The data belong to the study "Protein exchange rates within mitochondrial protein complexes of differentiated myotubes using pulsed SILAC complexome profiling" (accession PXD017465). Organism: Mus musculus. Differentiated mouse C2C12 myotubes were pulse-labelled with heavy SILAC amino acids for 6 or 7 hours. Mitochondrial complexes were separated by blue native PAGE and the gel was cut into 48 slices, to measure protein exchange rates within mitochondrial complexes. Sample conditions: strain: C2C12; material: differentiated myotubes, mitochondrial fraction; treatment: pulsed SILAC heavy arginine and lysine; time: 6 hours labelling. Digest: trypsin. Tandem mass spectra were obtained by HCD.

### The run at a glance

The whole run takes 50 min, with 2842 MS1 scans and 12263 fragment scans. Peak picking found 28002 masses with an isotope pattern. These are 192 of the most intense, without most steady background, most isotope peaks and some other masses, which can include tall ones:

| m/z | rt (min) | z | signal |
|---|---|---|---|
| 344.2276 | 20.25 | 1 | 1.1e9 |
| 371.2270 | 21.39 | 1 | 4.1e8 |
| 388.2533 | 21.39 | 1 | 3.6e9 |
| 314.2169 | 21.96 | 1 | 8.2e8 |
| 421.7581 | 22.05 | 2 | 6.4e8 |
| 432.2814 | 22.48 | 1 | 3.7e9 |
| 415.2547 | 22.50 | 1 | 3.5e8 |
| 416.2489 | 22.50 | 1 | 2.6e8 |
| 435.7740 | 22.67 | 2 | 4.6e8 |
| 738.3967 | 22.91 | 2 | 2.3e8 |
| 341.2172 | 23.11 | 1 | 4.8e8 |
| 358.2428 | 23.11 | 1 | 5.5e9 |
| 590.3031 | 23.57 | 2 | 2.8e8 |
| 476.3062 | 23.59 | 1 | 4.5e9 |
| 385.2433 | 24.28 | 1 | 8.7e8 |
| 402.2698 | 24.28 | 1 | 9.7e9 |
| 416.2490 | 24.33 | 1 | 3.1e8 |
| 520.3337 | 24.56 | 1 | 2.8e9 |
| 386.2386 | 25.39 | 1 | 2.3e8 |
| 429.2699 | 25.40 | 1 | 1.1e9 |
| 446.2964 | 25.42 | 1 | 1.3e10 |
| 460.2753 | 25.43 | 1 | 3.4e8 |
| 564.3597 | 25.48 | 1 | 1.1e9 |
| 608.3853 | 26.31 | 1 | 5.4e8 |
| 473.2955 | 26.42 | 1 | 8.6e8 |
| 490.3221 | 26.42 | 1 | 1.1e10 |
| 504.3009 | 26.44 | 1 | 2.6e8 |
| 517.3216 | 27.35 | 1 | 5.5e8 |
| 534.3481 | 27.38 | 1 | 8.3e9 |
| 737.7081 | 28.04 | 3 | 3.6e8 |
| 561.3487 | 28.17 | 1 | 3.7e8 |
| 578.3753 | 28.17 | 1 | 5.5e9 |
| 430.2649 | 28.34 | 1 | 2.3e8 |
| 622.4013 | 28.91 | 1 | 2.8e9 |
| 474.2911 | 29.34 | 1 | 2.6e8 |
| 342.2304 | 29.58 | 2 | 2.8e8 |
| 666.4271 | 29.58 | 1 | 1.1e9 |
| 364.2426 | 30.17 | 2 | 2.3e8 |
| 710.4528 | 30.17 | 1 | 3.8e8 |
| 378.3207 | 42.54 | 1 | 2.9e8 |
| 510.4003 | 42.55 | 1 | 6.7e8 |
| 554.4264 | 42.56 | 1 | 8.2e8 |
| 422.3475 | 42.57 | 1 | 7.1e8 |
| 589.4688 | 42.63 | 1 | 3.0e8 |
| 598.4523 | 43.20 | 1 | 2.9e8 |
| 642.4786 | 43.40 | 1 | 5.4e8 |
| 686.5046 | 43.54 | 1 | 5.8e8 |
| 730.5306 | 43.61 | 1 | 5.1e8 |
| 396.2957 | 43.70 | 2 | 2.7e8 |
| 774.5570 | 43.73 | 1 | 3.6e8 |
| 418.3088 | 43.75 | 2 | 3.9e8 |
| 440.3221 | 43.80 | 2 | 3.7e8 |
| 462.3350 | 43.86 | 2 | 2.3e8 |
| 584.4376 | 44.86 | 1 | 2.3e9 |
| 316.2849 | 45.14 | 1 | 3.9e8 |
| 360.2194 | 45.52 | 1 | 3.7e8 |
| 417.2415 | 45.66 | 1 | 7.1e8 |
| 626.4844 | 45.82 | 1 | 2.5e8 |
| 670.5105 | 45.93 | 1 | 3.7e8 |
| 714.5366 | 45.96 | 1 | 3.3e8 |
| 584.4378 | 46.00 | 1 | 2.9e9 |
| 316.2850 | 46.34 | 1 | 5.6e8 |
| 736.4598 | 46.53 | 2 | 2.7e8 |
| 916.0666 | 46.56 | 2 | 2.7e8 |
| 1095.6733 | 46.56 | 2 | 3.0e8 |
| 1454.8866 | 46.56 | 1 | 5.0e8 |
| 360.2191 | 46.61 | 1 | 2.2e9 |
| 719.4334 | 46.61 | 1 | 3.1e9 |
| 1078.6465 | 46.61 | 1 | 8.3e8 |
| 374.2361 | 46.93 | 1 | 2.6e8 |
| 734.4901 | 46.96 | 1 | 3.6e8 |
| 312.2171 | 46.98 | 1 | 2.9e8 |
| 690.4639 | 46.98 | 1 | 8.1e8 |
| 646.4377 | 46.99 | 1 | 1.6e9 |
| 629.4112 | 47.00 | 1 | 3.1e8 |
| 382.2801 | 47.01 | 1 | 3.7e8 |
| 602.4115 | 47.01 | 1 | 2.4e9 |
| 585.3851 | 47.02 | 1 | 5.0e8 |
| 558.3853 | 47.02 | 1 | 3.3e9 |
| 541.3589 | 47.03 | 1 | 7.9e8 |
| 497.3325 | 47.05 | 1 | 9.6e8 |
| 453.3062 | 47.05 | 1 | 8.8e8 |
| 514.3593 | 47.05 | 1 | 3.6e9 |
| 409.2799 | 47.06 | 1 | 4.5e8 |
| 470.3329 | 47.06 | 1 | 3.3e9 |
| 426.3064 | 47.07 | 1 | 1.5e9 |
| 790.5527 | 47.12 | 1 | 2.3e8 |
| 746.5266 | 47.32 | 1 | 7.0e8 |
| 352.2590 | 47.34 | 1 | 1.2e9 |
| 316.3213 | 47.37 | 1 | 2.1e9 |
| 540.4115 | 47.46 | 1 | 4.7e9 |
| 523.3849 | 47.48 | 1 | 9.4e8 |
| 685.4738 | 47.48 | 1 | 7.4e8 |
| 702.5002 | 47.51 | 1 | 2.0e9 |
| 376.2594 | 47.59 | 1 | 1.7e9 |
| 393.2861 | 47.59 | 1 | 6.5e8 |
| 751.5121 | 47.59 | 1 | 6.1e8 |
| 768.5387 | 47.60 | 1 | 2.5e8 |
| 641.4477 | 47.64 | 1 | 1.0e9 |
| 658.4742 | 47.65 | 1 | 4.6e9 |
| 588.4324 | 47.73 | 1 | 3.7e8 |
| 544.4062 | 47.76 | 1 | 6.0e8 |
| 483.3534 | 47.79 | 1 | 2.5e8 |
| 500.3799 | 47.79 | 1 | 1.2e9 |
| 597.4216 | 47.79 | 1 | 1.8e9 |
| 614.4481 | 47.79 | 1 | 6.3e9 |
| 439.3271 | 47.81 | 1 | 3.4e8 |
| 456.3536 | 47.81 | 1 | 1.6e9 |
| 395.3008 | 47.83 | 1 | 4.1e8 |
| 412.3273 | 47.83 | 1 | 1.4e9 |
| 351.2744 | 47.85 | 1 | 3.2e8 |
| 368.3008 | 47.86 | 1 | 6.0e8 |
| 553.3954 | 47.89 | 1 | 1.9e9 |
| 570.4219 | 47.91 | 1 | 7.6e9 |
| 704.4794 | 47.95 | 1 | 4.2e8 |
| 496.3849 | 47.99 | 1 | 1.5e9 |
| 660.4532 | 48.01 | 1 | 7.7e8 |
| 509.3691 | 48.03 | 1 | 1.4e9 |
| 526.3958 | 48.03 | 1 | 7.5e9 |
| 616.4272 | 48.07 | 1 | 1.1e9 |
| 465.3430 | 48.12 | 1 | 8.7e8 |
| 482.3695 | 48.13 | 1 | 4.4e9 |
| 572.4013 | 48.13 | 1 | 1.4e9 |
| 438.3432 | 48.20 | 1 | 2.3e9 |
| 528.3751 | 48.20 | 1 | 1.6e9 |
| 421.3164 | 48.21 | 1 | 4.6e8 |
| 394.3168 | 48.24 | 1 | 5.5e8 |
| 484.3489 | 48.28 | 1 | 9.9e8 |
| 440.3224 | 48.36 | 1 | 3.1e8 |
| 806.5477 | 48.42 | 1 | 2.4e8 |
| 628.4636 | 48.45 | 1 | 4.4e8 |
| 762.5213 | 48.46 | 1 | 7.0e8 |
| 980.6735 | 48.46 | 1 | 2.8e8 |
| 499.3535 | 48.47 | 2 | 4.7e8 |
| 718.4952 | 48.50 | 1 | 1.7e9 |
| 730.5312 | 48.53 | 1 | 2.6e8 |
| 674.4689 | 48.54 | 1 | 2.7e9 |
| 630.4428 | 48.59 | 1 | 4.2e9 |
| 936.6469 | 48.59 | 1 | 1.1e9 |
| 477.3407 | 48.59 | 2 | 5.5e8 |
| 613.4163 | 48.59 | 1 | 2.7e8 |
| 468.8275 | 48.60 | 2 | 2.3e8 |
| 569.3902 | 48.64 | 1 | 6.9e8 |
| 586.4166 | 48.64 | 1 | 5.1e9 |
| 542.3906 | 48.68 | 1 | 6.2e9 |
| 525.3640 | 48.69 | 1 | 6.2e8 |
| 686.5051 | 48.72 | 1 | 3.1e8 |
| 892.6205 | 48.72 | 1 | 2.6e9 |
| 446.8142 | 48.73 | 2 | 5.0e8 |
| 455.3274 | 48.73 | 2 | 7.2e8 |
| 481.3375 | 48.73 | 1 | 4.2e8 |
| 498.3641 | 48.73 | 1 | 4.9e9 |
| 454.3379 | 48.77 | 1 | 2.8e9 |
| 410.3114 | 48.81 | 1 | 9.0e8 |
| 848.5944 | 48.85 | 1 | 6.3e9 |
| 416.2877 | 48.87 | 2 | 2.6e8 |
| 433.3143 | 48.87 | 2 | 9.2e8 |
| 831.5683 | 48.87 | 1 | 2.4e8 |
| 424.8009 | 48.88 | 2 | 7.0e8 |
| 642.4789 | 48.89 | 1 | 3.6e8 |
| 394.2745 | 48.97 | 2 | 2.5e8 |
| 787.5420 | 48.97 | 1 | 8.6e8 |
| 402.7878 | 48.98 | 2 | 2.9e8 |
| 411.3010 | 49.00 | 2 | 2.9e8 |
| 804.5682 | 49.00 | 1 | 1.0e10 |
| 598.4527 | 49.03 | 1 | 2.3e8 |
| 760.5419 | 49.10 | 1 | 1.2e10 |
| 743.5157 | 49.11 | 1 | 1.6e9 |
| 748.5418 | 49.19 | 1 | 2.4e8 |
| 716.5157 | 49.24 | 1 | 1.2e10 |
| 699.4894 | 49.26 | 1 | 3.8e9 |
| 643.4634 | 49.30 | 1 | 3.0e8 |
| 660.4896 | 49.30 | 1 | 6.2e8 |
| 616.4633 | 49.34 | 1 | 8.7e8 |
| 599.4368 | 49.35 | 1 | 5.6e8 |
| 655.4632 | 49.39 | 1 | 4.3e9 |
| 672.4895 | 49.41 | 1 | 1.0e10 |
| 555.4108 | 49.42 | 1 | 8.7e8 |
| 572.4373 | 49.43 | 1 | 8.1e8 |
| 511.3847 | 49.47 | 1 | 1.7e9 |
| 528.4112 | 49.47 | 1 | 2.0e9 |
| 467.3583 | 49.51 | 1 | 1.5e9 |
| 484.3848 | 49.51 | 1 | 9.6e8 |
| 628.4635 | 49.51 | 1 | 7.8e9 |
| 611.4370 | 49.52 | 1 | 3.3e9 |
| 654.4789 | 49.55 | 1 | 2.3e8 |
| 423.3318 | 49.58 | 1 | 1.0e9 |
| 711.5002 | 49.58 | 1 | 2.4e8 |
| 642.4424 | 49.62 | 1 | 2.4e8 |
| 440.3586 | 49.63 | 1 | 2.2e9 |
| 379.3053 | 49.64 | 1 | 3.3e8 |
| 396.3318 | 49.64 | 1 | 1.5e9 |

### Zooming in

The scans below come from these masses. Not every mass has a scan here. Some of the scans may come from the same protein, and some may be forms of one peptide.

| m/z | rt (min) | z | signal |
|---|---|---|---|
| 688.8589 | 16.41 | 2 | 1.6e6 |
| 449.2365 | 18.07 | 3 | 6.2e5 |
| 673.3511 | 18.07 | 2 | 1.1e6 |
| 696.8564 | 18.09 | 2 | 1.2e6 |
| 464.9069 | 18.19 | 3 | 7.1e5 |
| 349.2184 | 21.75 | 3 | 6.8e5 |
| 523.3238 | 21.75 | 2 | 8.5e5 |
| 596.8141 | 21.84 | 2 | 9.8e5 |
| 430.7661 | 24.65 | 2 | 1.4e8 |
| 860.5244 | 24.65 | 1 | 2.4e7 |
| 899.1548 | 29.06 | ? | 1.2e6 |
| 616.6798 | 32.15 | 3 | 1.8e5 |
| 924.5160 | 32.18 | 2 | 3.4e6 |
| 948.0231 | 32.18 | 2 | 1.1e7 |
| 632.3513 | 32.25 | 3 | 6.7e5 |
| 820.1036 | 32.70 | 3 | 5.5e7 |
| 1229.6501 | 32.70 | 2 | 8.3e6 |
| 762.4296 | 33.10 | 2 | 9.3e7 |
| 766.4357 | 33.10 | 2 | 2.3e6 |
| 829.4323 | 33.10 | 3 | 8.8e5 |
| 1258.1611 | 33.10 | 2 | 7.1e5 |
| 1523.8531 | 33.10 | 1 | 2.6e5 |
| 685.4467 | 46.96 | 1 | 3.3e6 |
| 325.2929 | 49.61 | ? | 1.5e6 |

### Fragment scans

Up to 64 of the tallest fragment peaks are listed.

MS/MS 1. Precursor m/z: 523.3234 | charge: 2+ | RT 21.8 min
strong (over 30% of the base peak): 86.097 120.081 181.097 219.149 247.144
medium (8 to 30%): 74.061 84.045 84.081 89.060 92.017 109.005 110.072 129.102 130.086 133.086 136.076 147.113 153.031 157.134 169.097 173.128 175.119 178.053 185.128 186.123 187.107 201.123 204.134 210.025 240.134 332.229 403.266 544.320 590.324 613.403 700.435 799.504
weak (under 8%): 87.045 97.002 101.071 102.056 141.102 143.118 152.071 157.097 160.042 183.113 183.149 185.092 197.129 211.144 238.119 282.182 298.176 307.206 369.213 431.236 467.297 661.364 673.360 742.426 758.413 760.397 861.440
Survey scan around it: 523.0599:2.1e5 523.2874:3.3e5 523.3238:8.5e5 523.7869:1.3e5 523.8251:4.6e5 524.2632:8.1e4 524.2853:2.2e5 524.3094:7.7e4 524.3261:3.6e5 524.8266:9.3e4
Matched peaks: y1 at 147.113; y2 at 332.229; y3 at 403.266; y5 at 613.403; y5²⁺ at 307.206; y6 at 700.435; y7 at 799.504; b2 at 247.144; y1-H2O at 129.102; y1-NH3 at 130.086; a2 at 219.149; SP-CO internal at 157.097; LA-CO internal at 157.134; VS-H2O internal at 169.097; PL-CO internal at 183.149; SP internal at 185.092; LA internal at 185.128; VS internal at 187.107; PL internal at 211.144; PLA internal at 282.182; SPL internal at 298.176; SPLA internal at 369.213; PLAK(+57.02) internal at 467.297; immonium K-NH3 at 84.081; immonium L/I at 86.097; immonium F at 120.081
Rank 1: VFVSPLAK(+57.02)K [moderate]
Source protein: Dihydrolipoyllysine-residue acetyltransferase component of pyruvate dehydrogenase complex, mitochondrial (Dlat, Q8BMF4), if the peptide is right

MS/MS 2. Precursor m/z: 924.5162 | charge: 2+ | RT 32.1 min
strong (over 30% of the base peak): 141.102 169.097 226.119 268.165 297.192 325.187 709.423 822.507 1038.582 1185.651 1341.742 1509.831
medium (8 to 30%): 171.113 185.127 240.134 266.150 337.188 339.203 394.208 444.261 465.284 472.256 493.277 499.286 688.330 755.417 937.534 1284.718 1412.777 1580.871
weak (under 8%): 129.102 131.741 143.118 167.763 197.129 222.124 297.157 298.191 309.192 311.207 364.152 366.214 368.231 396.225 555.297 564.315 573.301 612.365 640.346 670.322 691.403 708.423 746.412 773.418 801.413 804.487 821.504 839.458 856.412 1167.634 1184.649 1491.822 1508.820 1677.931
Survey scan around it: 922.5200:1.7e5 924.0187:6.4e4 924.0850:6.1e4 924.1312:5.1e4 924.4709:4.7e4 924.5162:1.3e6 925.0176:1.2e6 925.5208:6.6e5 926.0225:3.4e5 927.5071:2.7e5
Matched peaks: y1 at 185.127; y4 at 499.286; y5 at 612.365; y6 at 709.423; y7 at 822.507; y8 at 937.534; y9 at 1038.582; y10 at 1185.651; y11 at 1284.718; y12 at 1341.742; y13 at 1412.777; y14 at 1509.831; y14²⁺ at 755.417; y15 at 1580.871; y16 at 1677.931; y16²⁺ at 839.458; b2 at 171.113; b3 at 268.165; b4 at 339.203; b7 at 564.315; y10-H2O at 1167.634; y14-H2O at 1491.822; y14-H2O²⁺ at 746.412; a2 at 143.118; a4 at 311.207; AP-CO internal at 141.102; AP internal at 169.097; PAG internal at 226.119; APA internal at 240.134; PAP internal at 266.150; APAG internal at 297.157; PAGV internal at 325.187; APAP internal at 337.188; FTD internal at 364.152; PAPAG internal at 394.208; PAGVF internal at 472.256; PAPAGV internal at 493.277; PAGVFT internal at 573.301
Rank 1: VAPAPAGVFTDIPISNIR(+10.01) [very strong]
Source protein: Dihydrolipoyllysine-residue acetyltransferase component of pyruvate dehydrogenase complex, mitochondrial (Dlat, Q8BMF4)

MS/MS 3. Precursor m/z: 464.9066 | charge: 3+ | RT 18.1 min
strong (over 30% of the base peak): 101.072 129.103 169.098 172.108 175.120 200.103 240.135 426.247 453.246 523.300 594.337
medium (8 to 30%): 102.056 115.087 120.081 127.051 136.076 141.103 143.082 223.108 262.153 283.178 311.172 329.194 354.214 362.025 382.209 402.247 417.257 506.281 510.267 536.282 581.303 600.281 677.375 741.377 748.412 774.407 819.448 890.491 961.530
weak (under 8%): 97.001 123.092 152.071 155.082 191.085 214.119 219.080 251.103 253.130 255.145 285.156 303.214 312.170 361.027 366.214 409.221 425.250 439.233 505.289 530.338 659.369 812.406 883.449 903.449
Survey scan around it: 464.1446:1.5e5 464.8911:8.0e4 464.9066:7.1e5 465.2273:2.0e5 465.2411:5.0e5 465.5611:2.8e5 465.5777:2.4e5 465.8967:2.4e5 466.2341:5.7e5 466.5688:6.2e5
Matched peaks: none
Rank 1: unassigned

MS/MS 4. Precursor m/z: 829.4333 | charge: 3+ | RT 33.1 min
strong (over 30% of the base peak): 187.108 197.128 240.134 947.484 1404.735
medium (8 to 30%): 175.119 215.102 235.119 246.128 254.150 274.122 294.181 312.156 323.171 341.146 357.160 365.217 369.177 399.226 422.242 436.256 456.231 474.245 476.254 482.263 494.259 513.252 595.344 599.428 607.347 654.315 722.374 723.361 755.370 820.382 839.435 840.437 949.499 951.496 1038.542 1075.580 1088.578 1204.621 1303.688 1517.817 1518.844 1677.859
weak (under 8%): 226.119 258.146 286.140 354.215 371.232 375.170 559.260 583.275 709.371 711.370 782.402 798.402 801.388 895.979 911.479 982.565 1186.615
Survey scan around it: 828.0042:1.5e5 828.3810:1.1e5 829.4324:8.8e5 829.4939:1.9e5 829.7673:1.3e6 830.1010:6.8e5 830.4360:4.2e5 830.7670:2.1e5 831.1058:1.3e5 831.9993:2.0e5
Matched peaks: y2 at 294.181; y3 at 365.217; y4 at 494.259; y5 at 607.347; y6 at 722.374; y8 at 947.484; y8²⁺ at 474.245; y9 at 1075.580; y10 at 1204.621; y11 at 1303.688; y12 at 1404.735; y13 at 1517.817; y14 at 1677.859; y14²⁺ at 839.435; y15²⁺ at 895.979; y18²⁺ at 1038.542; b2 at 215.102; b3 at 312.156; b6 at 583.275; y4-H2O at 476.254; y10-H2O at 1186.615; a2 at 187.108; VP internal at 197.128; PQ internal at 226.119; EK-H2O internal at 240.134; IC(+57.02)-CO internal at 246.128; PVG internal at 254.150; EK internal at 258.146; IC(+57.02) internal at 274.122; GS(+27.99)I internal at 286.140; PQD internal at 341.146; KPQ internal at 354.215; C(+57.02)IT-H2O internal at 357.160; PVGS(+27.99) internal at 369.177; C(+57.02)IT internal at 375.170; GS(+27.99)II internal at 399.226; PVGS(+27.99)I internal at 482.263; PVGS(+27.99)II internal at 595.344
Rank 1: DVPVGS(+27.99)IIC(+57.02)ITVEKPQDIEAFK [strong]
Source protein: Dihydrolipoyllysine-residue acetyltransferase component of pyruvate dehydrogenase complex, mitochondrial (Dlat, Q8BMF4)

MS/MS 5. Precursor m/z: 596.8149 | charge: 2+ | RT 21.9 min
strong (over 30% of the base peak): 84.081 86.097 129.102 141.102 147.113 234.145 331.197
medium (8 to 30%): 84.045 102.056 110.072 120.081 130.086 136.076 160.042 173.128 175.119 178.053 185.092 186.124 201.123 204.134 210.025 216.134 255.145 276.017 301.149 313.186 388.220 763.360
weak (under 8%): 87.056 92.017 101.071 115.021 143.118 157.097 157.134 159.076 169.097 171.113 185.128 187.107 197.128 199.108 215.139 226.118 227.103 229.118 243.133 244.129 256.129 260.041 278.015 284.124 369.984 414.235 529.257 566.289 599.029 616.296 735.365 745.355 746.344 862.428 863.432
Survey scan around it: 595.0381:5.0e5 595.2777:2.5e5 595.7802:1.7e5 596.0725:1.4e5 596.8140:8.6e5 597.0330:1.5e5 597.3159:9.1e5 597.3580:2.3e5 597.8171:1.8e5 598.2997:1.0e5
Matched peaks: y1 at 147.113; y2 at 234.145; y3 at 331.197; b2 at 301.149; b3 at 414.235; b4 at 529.257; b5 at 616.296; b6 at 763.360; b7 at 862.428; y1-H2O at 129.102; y1-NH3 at 130.086; y2-H2O at 216.134; y3-H2O at 313.186; b2-NH3 at 284.124; b6-H2O at 745.355; a6 at 735.365; PS-CO internal at 157.097; PS internal at 185.092; VP internal at 197.128; DI-CO internal at 201.123; DI internal at 229.118; immonium K-NH3 at 84.081; immonium L/I at 86.097; immonium F at 120.081; b7 13C at 863.432
Rank 1: K(+57.02)DIDSFVPSK [weak]; or (+57.02)-KDIDSFVPSK [very weak]
Too few site-determining ions to place the modification firmly.
Source protein: Dihydrolipoyllysine-residue acetyltransferase component of pyruvate dehydrogenase complex, mitochondrial (Dlat, Q8BMF4), if the peptide is right

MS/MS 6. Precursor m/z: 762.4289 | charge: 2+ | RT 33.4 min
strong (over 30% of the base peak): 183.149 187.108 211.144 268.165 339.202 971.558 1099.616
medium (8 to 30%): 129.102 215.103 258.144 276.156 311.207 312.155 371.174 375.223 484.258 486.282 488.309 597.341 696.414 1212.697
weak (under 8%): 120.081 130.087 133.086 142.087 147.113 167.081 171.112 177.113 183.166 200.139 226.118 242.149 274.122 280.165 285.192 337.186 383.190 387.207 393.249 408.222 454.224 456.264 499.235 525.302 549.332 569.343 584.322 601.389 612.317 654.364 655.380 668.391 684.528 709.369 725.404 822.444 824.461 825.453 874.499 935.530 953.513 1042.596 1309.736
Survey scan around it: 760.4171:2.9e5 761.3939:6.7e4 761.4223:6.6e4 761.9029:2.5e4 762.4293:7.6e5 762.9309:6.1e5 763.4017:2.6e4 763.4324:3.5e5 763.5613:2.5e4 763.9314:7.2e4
Matched peaks: y1 at 147.113; y2 at 276.156; y3 at 375.223; y4 at 488.309; y5 at 601.389; y7 at 874.499; y8 at 971.558; y8²⁺ at 486.282; y9 at 1042.596; y10 at 1099.616; y11 at 1212.697; y12²⁺ at 655.380; b2 at 215.103; b3 at 312.155; y1-H2O at 129.102; y1-NH3 at 130.087; y2-H2O at 258.144; a2 at 187.108; GAP internal at 226.118; LGA internal at 242.149; PLG internal at 268.165; PLGA internal at 339.202; PLC(+57.02) internal at 371.174; LC(+57.02)I internal at 387.207; PLC(+57.02)I internal at 484.258; PLC(+57.02)II internal at 597.341; PLC(+57.02)IIV internal at 696.414
Rank 1: DVPLGAPLC(+57.02)IIVEK [very strong]
Source protein: Dihydrolipoyllysine-residue acetyltransferase component of pyruvate dehydrogenase complex, mitochondrial (Dlat, Q8BMF4)

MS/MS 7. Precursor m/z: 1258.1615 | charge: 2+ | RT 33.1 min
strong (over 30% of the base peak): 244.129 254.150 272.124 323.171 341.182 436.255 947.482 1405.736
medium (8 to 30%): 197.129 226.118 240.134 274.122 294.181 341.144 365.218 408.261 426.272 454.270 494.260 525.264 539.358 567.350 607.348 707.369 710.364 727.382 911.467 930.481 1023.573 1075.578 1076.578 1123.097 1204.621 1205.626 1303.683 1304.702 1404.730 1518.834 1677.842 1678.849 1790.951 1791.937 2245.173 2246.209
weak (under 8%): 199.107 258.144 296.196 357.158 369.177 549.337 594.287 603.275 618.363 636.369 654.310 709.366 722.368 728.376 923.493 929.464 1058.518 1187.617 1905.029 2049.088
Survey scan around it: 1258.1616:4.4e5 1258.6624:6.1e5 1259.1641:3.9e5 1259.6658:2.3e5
Against scan 4, this peptide measures about 29.03 Da heavier. The peaks in common include that scan's y5, y6, y8, y9, y10, y11, y12 and y14.
Matched peaks: y2 at 294.181; y3 at 365.218; y4 at 494.260; y5 at 607.348; y6 at 722.368; y8 at 947.482; y9 at 1075.578; y10 at 1204.621; y11 at 1303.683; y12 at 1404.730; y14 at 1677.842; y15 at 1790.951; b2 at 272.124; b3 at 369.177; b5 at 525.264; y8-H2O at 929.464; b6-H2O at 594.287; b7-H2O at 707.369; a2 at 244.129; a3 at 341.182; VP internal at 197.129; PQ internal at 226.118; EK-H2O internal at 240.134; PVG internal at 254.150; EK internal at 258.144; IC(+57.02) internal at 274.122; VPV internal at 296.196; PQD internal at 341.144; PVGSII internal at 567.350; PQDIEA internal at 654.310; y9 13C at 1076.578; y10 13C at 1205.626
Rank 1: D(+57.02)VPVGSIIC(+57.02)ITVEKPQDIEAFK [weak]; or (+57.02)-DVPVGSIIC(+57.02)ITVEKPQDIEAFK [very weak]
Too few site-determining ions to place the modification firmly.
Source protein: Dihydrolipoyllysine-residue acetyltransferase component of pyruvate dehydrogenase complex, mitochondrial (Dlat, Q8BMF4), if the peptide is right

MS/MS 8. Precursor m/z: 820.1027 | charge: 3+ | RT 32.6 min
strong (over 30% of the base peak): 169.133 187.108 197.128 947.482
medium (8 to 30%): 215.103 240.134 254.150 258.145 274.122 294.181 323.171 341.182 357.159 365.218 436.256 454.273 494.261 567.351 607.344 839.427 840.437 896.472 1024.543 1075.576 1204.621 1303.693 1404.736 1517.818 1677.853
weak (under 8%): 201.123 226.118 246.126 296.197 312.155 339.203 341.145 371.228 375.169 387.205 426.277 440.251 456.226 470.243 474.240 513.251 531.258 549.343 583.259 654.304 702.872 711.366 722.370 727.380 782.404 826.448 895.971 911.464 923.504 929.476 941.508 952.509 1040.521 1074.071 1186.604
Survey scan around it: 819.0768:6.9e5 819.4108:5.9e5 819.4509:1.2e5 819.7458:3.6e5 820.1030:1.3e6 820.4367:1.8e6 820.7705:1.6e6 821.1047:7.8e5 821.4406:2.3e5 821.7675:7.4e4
Against scan 4, this peptide measures about 27.99 Da lighter. The peaks in common include that scan's y9, y10, y11, y12, y13, y14, y14²⁺ and y15²⁺. Shifted by that mass, divided by the ion's charge: that scan's y18²⁺ to 1024.543.
Matched peaks: y2 at 294.181; y3 at 365.218; y4 at 494.261; y5 at 607.344; y6 at 722.370; y8 at 947.482; y8²⁺ at 474.240; y9 at 1075.576; y10 at 1204.621; y11 at 1303.693; y12 at 1404.736; y12²⁺ at 702.872; y13 at 1517.818; y14 at 1677.853; y14²⁺ at 839.427; y15²⁺ at 895.971; y16²⁺ at 952.509; y18²⁺ at 1024.543; y19²⁺ at 1074.071; b2 at 215.103; b3 at 312.155; y8-H2O at 929.476; y10-H2O at 1186.604; a2 at 187.108; VP-CO internal at 169.133; VP internal at 197.128; SI internal at 201.123; PQ internal at 226.118; EK-H2O internal at 240.134; IC(+57.02)-CO internal at 246.126; PVG internal at 254.150; EK internal at 258.145; IC(+57.02) internal at 274.122; VPV internal at 296.197; PQD internal at 341.145; PVGS internal at 341.182; C(+57.02)IT-H2O internal at 357.159; GSII internal at 371.228; C(+57.02)IT internal at 375.169; IIC(+57.02) internal at 387.205; PVGSII internal at 567.351; PQDIEA internal at 654.304; y15²⁺ 13C at 896.472
Rank 1: DVPVGSIIC(+57.02)ITVEKPQDIEAFK [very strong]
Source protein: Dihydrolipoyllysine-residue acetyltransferase component of pyruvate dehydrogenase complex, mitochondrial (Dlat, Q8BMF4)

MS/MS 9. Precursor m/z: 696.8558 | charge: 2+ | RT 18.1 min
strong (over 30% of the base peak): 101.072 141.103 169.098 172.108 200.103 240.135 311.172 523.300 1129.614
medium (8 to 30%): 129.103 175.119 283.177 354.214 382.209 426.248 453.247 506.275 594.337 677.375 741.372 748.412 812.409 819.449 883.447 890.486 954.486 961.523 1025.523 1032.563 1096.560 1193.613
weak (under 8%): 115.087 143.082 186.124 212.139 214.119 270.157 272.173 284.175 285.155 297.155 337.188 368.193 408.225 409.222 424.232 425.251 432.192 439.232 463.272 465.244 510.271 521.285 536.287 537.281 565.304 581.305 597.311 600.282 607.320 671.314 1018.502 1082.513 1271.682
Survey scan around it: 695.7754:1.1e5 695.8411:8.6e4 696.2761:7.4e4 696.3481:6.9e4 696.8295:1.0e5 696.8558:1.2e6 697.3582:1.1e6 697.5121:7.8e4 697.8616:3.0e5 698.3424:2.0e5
Matched peaks: y1 at 175.119; y2 at 272.173; y4 at 426.248; y5 at 523.300; y6 at 594.337; y7 at 741.372; y8 at 812.409; y9 at 883.447; y10 at 954.486; y11 at 1025.523; y12 at 1096.560; y13 at 1193.613; y13²⁺ at 597.311; b2 at 200.103; b3 at 297.155; b4 at 368.193; b5 at 439.232; b6 at 510.271; b7 at 581.305; y4-NH3 at 409.222; y5-NH3 at 506.275; y7-CH4SO at 677.375; y8-CH4SO at 748.412; y9-CH4SO at 819.449; y10-CH4SO at 890.486; y11-CH4SO at 961.523; y12-CH4SO at 1032.563; y13-CH4SO at 1129.614; a1 at 101.072; a2 at 172.108; AA-CO internal at 115.087; AP-CO internal at 141.103; AA internal at 143.082; AP internal at 169.098; AAA internal at 214.119; APA internal at 240.135; AAAA internal at 285.155; APAA internal at 311.172; PAAAA internal at 382.209; PAAAAA internal at 453.247
Rank 1: (+57.02)-AAPAAAAAM(+15.99)APPGPR [moderate]
Source protein: Dihydrolipoyllysine-residue acetyltransferase component of pyruvate dehydrogenase complex, mitochondrial (Dlat, Q8BMF4), if the peptide is right

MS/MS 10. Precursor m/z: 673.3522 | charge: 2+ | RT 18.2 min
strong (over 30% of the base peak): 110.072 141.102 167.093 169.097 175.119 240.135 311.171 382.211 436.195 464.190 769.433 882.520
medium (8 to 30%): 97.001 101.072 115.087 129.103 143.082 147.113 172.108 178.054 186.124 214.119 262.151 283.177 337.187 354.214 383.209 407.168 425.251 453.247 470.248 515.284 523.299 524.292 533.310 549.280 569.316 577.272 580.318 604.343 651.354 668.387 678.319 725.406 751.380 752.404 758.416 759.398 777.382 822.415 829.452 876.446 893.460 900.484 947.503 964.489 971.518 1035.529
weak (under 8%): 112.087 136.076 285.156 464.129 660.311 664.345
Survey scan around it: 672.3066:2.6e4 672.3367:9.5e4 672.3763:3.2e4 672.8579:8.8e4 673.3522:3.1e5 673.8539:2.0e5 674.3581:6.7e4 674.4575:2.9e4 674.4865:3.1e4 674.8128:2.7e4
Matched peaks: y5 at 533.310; y6 at 604.343; y7 at 751.380; y8 at 822.415; y9 at 893.460; y10 at 964.489; y11 at 1035.529; b2 at 143.082; b3 at 240.135; b4 at 311.171; b5 at 382.211; b6 at 453.247; b7 at 524.292; y8-CH4SO at 758.416; y9-CH4SO at 829.452; a2 at 115.087; a4 at 283.177; a5 at 354.214; a6 at 425.251; precursor-H2O²⁺ at 664.345; AAA internal at 214.119; AAAA internal at 285.156
Rank 1: AAPAAAAAM(+15.99)APPGPR(+10.01) [very strong]
Source protein: Dihydrolipoyllysine-residue acetyltransferase component of pyruvate dehydrogenase complex, mitochondrial (Dlat, Q8BMF4)

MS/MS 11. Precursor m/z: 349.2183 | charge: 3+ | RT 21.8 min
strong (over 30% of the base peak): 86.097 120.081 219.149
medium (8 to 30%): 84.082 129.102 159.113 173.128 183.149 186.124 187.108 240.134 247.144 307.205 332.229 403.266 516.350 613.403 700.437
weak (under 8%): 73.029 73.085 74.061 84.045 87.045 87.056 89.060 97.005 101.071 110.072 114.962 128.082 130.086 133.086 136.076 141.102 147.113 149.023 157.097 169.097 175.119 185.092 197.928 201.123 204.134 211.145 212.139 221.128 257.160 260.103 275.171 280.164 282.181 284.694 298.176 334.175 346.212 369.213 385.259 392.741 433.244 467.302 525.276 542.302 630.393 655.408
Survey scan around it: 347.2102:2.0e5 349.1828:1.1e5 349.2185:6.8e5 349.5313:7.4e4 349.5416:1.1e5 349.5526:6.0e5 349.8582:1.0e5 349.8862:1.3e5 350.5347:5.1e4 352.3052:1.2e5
Matched peaks: y1 at 147.113; y1²⁺ at 74.061; y2 at 332.229; y3 at 403.266; y4 at 516.350; y5 at 613.403; y5²⁺ at 307.205; y6 at 700.437; b2 at 247.144; b3 at 346.212; b4 at 433.244; y1-H2O at 129.102; y1-NH3 at 130.086; y3-H2O at 385.259; a2 at 219.149; SP-CO internal at 157.097; VS-CO internal at 159.113; VS-H2O internal at 169.097; PL-CO internal at 183.149; SP internal at 185.092; VS internal at 187.108; PL internal at 211.145; AK(+57.02) internal at 257.160; SPL-H2O internal at 280.164; PLA internal at 282.181; SPL internal at 298.176; FVS internal at 334.175; SPLA internal at 369.213; immonium K-NH3 at 84.082; immonium L/I at 86.097; immonium F at 120.081
Rank 1: VFVSPLAK(+57.02)K [strong]
Source protein: Dihydrolipoyllysine-residue acetyltransferase component of pyruvate dehydrogenase complex, mitochondrial (Dlat, Q8BMF4)

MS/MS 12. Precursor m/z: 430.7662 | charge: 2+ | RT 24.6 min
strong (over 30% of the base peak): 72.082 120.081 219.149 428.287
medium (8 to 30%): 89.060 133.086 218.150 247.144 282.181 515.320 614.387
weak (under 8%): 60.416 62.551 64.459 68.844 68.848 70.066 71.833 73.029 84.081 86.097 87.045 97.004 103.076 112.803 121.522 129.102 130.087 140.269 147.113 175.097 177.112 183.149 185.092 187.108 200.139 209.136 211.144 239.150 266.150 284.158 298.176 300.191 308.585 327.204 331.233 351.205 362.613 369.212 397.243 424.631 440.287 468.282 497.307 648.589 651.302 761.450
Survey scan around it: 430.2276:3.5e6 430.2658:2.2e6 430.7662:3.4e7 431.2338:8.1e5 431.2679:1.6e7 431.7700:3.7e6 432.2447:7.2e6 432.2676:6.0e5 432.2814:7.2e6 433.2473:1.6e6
Relative to scan 11, this peptide measures about 185.12 Da lighter. Shared peaks include scan 11's b2 and y1. Moved by the same mass: scan 11's y3 to 218.150 (y2 here), y4 to 331.233 (y3 here), y5 to 428.287 (y4 here), y6 to 515.320 (y5 here).
Matched peaks: y1 at 147.113; y2 at 218.150; y3 at 331.233; y4 at 428.287; y5 at 515.320; y6 at 614.387; y7 at 761.450; b2 at 247.144; y1-H2O at 129.102; y1-NH3 at 130.087; y2-H2O at 200.139; y5-H2O at 497.307; a2 at 219.149; PL-CO internal at 183.149; SP internal at 185.092; VS internal at 187.108; PL internal at 211.144; VSP-H2O internal at 266.150; PLA internal at 282.181; VSP internal at 284.158; SPL internal at 298.176; SPLA internal at 369.212; VSPL internal at 397.243; immonium P at 70.066; immonium V at 72.082; immonium K-NH3 at 84.081; immonium L/I at 86.097; immonium F at 120.081
Rank 1: VFVSPLAK [very strong]
Source protein: Dihydrolipoyllysine-residue acetyltransferase component of pyruvate dehydrogenase complex, mitochondrial (Dlat, Q8BMF4)

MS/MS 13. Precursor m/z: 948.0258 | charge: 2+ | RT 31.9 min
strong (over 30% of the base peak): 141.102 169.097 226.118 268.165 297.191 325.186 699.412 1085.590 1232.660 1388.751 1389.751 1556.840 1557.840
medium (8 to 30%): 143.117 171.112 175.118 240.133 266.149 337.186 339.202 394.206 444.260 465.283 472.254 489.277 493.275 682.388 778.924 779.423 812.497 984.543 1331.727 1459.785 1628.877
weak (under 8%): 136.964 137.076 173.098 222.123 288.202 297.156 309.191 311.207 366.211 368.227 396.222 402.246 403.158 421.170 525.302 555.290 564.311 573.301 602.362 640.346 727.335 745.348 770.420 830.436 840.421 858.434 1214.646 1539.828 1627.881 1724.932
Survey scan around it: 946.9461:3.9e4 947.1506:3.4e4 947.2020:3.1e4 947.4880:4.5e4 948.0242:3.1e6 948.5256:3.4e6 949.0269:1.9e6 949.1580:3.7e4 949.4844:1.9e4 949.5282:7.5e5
Against scan 2, the neutral mass is about 47.02 Da heavier. Shared peaks include scan 2's b2, b3, b4 and b7. Moved by the same mass: that scan's y8 to 984.543, y9 to 1085.590, y10 to 1232.660, y11 to 1331.727, y12 to 1388.751.
Matched peaks: y1 at 175.118; y2 at 288.202; y3 at 402.246; y4 at 489.277; y5 at 602.362; y6 at 699.412; y7 at 812.497; y8 at 984.543; y9 at 1085.590; y10 at 1232.660; y11 at 1331.727; y12 at 1388.751; y13 at 1459.785; y14 at 1556.840; y14²⁺ at 778.924; y15 at 1627.881; y16 at 1724.932; b2 at 171.112; b3 at 268.165; b4 at 339.202; b7 at 564.311; y4-NH3 at 472.254; y6-NH3 at 682.388; y10-H2O at 1214.646; a2 at 143.117; a4 at 311.207; AP-CO internal at 141.102; AP internal at 169.097; PAG internal at 226.118; APA internal at 240.133; PAP internal at 266.149; APAG internal at 297.156; PAGV internal at 325.186; APAP internal at 337.186; PAPAG internal at 394.206; FTD(+57.02)-H2O internal at 403.158; FTD(+57.02) internal at 421.170; PAPAGV internal at 493.275; PISNI internal at 525.302; PAGVFT internal at 573.301; y14²⁺ 13C at 779.423; y12 13C at 1389.751; y14 13C at 1557.840; y15 13C at 1628.877
Rank 1: VAPAPAGVFTD(+57.02)IPISNIR [strong]
Source protein: Dihydrolipoyllysine-residue acetyltransferase component of pyruvate dehydrogenase complex, mitochondrial (Dlat, Q8BMF4)

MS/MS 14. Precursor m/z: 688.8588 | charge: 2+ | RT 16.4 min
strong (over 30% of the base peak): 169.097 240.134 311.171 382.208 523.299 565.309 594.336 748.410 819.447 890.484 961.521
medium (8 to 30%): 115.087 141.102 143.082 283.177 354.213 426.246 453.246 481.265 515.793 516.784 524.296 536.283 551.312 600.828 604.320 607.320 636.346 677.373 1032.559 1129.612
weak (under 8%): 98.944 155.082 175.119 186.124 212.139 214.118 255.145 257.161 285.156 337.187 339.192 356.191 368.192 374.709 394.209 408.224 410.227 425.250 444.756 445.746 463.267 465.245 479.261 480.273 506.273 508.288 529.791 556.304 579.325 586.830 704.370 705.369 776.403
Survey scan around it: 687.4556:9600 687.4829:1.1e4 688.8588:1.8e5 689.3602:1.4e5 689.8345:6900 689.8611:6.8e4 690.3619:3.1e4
Matched peaks: none
Rank 1: no confident match

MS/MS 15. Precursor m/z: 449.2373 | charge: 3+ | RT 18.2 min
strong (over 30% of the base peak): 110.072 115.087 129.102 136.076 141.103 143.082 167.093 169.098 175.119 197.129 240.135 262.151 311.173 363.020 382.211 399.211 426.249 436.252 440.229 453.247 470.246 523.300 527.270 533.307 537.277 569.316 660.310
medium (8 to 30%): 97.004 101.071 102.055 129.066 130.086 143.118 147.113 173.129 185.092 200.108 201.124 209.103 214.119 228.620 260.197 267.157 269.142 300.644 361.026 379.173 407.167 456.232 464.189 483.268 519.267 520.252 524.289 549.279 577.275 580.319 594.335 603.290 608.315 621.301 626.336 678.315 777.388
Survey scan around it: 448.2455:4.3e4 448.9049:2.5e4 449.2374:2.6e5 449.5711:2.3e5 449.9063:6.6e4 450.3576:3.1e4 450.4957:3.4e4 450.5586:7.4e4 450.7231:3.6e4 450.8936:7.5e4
Same neutral mass as scan 10, in a different charge state and at about the same time. The peaks in common include that scan's b2, b3, b4, b5, b6, b7 and y5.
Matched peaks: y4 at 436.252; y5 at 533.307; y5²⁺ at 267.157; b2 at 143.082; b3 at 240.135; b4 at 311.173; b5 at 382.211; b6 at 453.247; b7 at 524.289; a2 at 115.087; AAA internal at 214.119
Rank 1: AAPAAAAAM(+15.99)APPGPR(+10.01) [very strong]
Source protein: Dihydrolipoyllysine-residue acetyltransferase component of pyruvate dehydrogenase complex, mitochondrial (Dlat, Q8BMF4)

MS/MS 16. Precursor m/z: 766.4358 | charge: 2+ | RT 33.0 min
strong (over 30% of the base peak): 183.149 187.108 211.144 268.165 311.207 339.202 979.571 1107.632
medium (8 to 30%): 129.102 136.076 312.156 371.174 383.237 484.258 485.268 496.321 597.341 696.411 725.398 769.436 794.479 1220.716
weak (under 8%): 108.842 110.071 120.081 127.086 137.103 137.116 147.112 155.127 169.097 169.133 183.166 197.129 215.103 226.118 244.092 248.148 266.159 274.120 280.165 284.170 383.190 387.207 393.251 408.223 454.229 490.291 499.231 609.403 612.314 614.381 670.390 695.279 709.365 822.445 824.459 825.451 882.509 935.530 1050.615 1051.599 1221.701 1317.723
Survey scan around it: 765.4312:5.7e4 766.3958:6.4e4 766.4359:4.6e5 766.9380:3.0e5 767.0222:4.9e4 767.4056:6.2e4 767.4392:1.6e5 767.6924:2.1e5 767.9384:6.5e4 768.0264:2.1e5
Relative to scan 6, the neutral mass is about 8.01 Da heavier. Recurring here: that scan's b2 and b3. Shifted by that mass: that scan's y1 to 155.127, y2 to 284.170, y3 to 383.237, y4 to 496.321, y5 to 609.403.
Matched peaks: y1 at 155.127; y2 at 284.170; y3 at 383.237; y4 at 496.321; y5 at 609.403; y6 at 769.436; y7 at 882.509; y8 at 979.571; y8²⁺ at 490.291; y9 at 1050.615; y10 at 1107.632; y11 at 1220.716; b2 at 215.103; b3 at 312.156; y1-H2O at 137.116; y2-H2O at 266.159; a2 at 187.108; GAP internal at 226.118; PLG internal at 268.165; PLGA internal at 339.202; PLC(+57.02) internal at 371.174; LC(+57.02)I internal at 387.207; PLC(+57.02)I internal at 484.258; PLC(+57.02)II internal at 597.341; PLC(+57.02)IIV internal at 696.411
Rank 1: DVPLGAPLC(+57.02)IIVEK(+8.01) [very strong]
Source protein: Dihydrolipoyllysine-residue acetyltransferase component of pyruvate dehydrogenase complex, mitochondrial (Dlat, Q8BMF4)

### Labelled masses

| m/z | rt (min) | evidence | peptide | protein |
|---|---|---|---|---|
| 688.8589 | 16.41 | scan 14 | unlabelled | - |
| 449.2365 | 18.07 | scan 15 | AAPAAAAAM(+15.99)APPGPR(+10.01) | Dlat |
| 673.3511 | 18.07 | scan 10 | AAPAAAAAM(+15.99)APPGPR(+10.01) | Dlat |
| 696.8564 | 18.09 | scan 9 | (+57.02)-AAPAAAAAM(+15.99)APPGPR (uncertain) | Dlat, if the peptide is right |
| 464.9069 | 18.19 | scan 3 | unlabelled | - |
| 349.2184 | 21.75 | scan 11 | VFVSPLAK(+57.02)K | Dlat |
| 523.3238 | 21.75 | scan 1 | VFVSPLAK(+57.02)K (uncertain) | Dlat, if the peptide is right |
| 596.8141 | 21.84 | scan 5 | K(+57.02)DIDSFVPSK (only a guess) | Dlat, if the peptide is right |
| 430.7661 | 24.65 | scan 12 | VFVSPLAK | Dlat |
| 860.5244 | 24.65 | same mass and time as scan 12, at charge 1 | VFVSPLAK | Dlat |
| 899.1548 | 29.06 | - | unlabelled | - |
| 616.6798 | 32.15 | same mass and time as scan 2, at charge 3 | VAPAPAGVFTDIPISNIR(+10.01) | Dlat |
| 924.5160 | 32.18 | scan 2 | VAPAPAGVFTDIPISNIR(+10.01) | Dlat |
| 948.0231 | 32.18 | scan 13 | VAPAPAGVFTD(+57.02)IPISNIR | Dlat |
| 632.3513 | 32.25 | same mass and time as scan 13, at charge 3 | VAPAPAGVFTD(+57.02)IPISNIR | Dlat |
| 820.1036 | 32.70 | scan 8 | DVPVGSIIC(+57.02)ITVEKPQDIEAFK | Dlat |
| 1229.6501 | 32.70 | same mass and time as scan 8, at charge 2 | DVPVGSIIC(+57.02)ITVEKPQDIEAFK | Dlat |
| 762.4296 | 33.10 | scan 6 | DVPLGAPLC(+57.02)IIVEK | Dlat |
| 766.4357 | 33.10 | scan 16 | DVPLGAPLC(+57.02)IIVEK(+8.01) | Dlat |
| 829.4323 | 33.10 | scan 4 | DVPVGS(+27.99)IIC(+57.02)ITVEKPQDIEAFK | Dlat |
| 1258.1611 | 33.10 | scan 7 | D(+57.02)VPVGSIIC(+57.02)ITVEKPQDIEAFK (uncertain) | Dlat, if the peptide is right |
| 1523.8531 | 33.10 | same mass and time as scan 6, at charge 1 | DVPLGAPLC(+57.02)IIVEK | Dlat |
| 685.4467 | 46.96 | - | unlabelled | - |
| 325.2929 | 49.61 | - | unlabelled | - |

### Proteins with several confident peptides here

- Scans 2, 4, 6, 8, 10, 11, 12, 13, 15 and 16: 6 peptides of Dihydrolipoyllysine-residue acetyltransferase component of pyruvate dehydrogenase complex, mitochondrial (Dlat, Q8BMF4). These scans cover residues 155-176, 282-295, 350-358 and 392-424 of its 642 residues. Scans 1, 5, 7 and 9 may belong here too.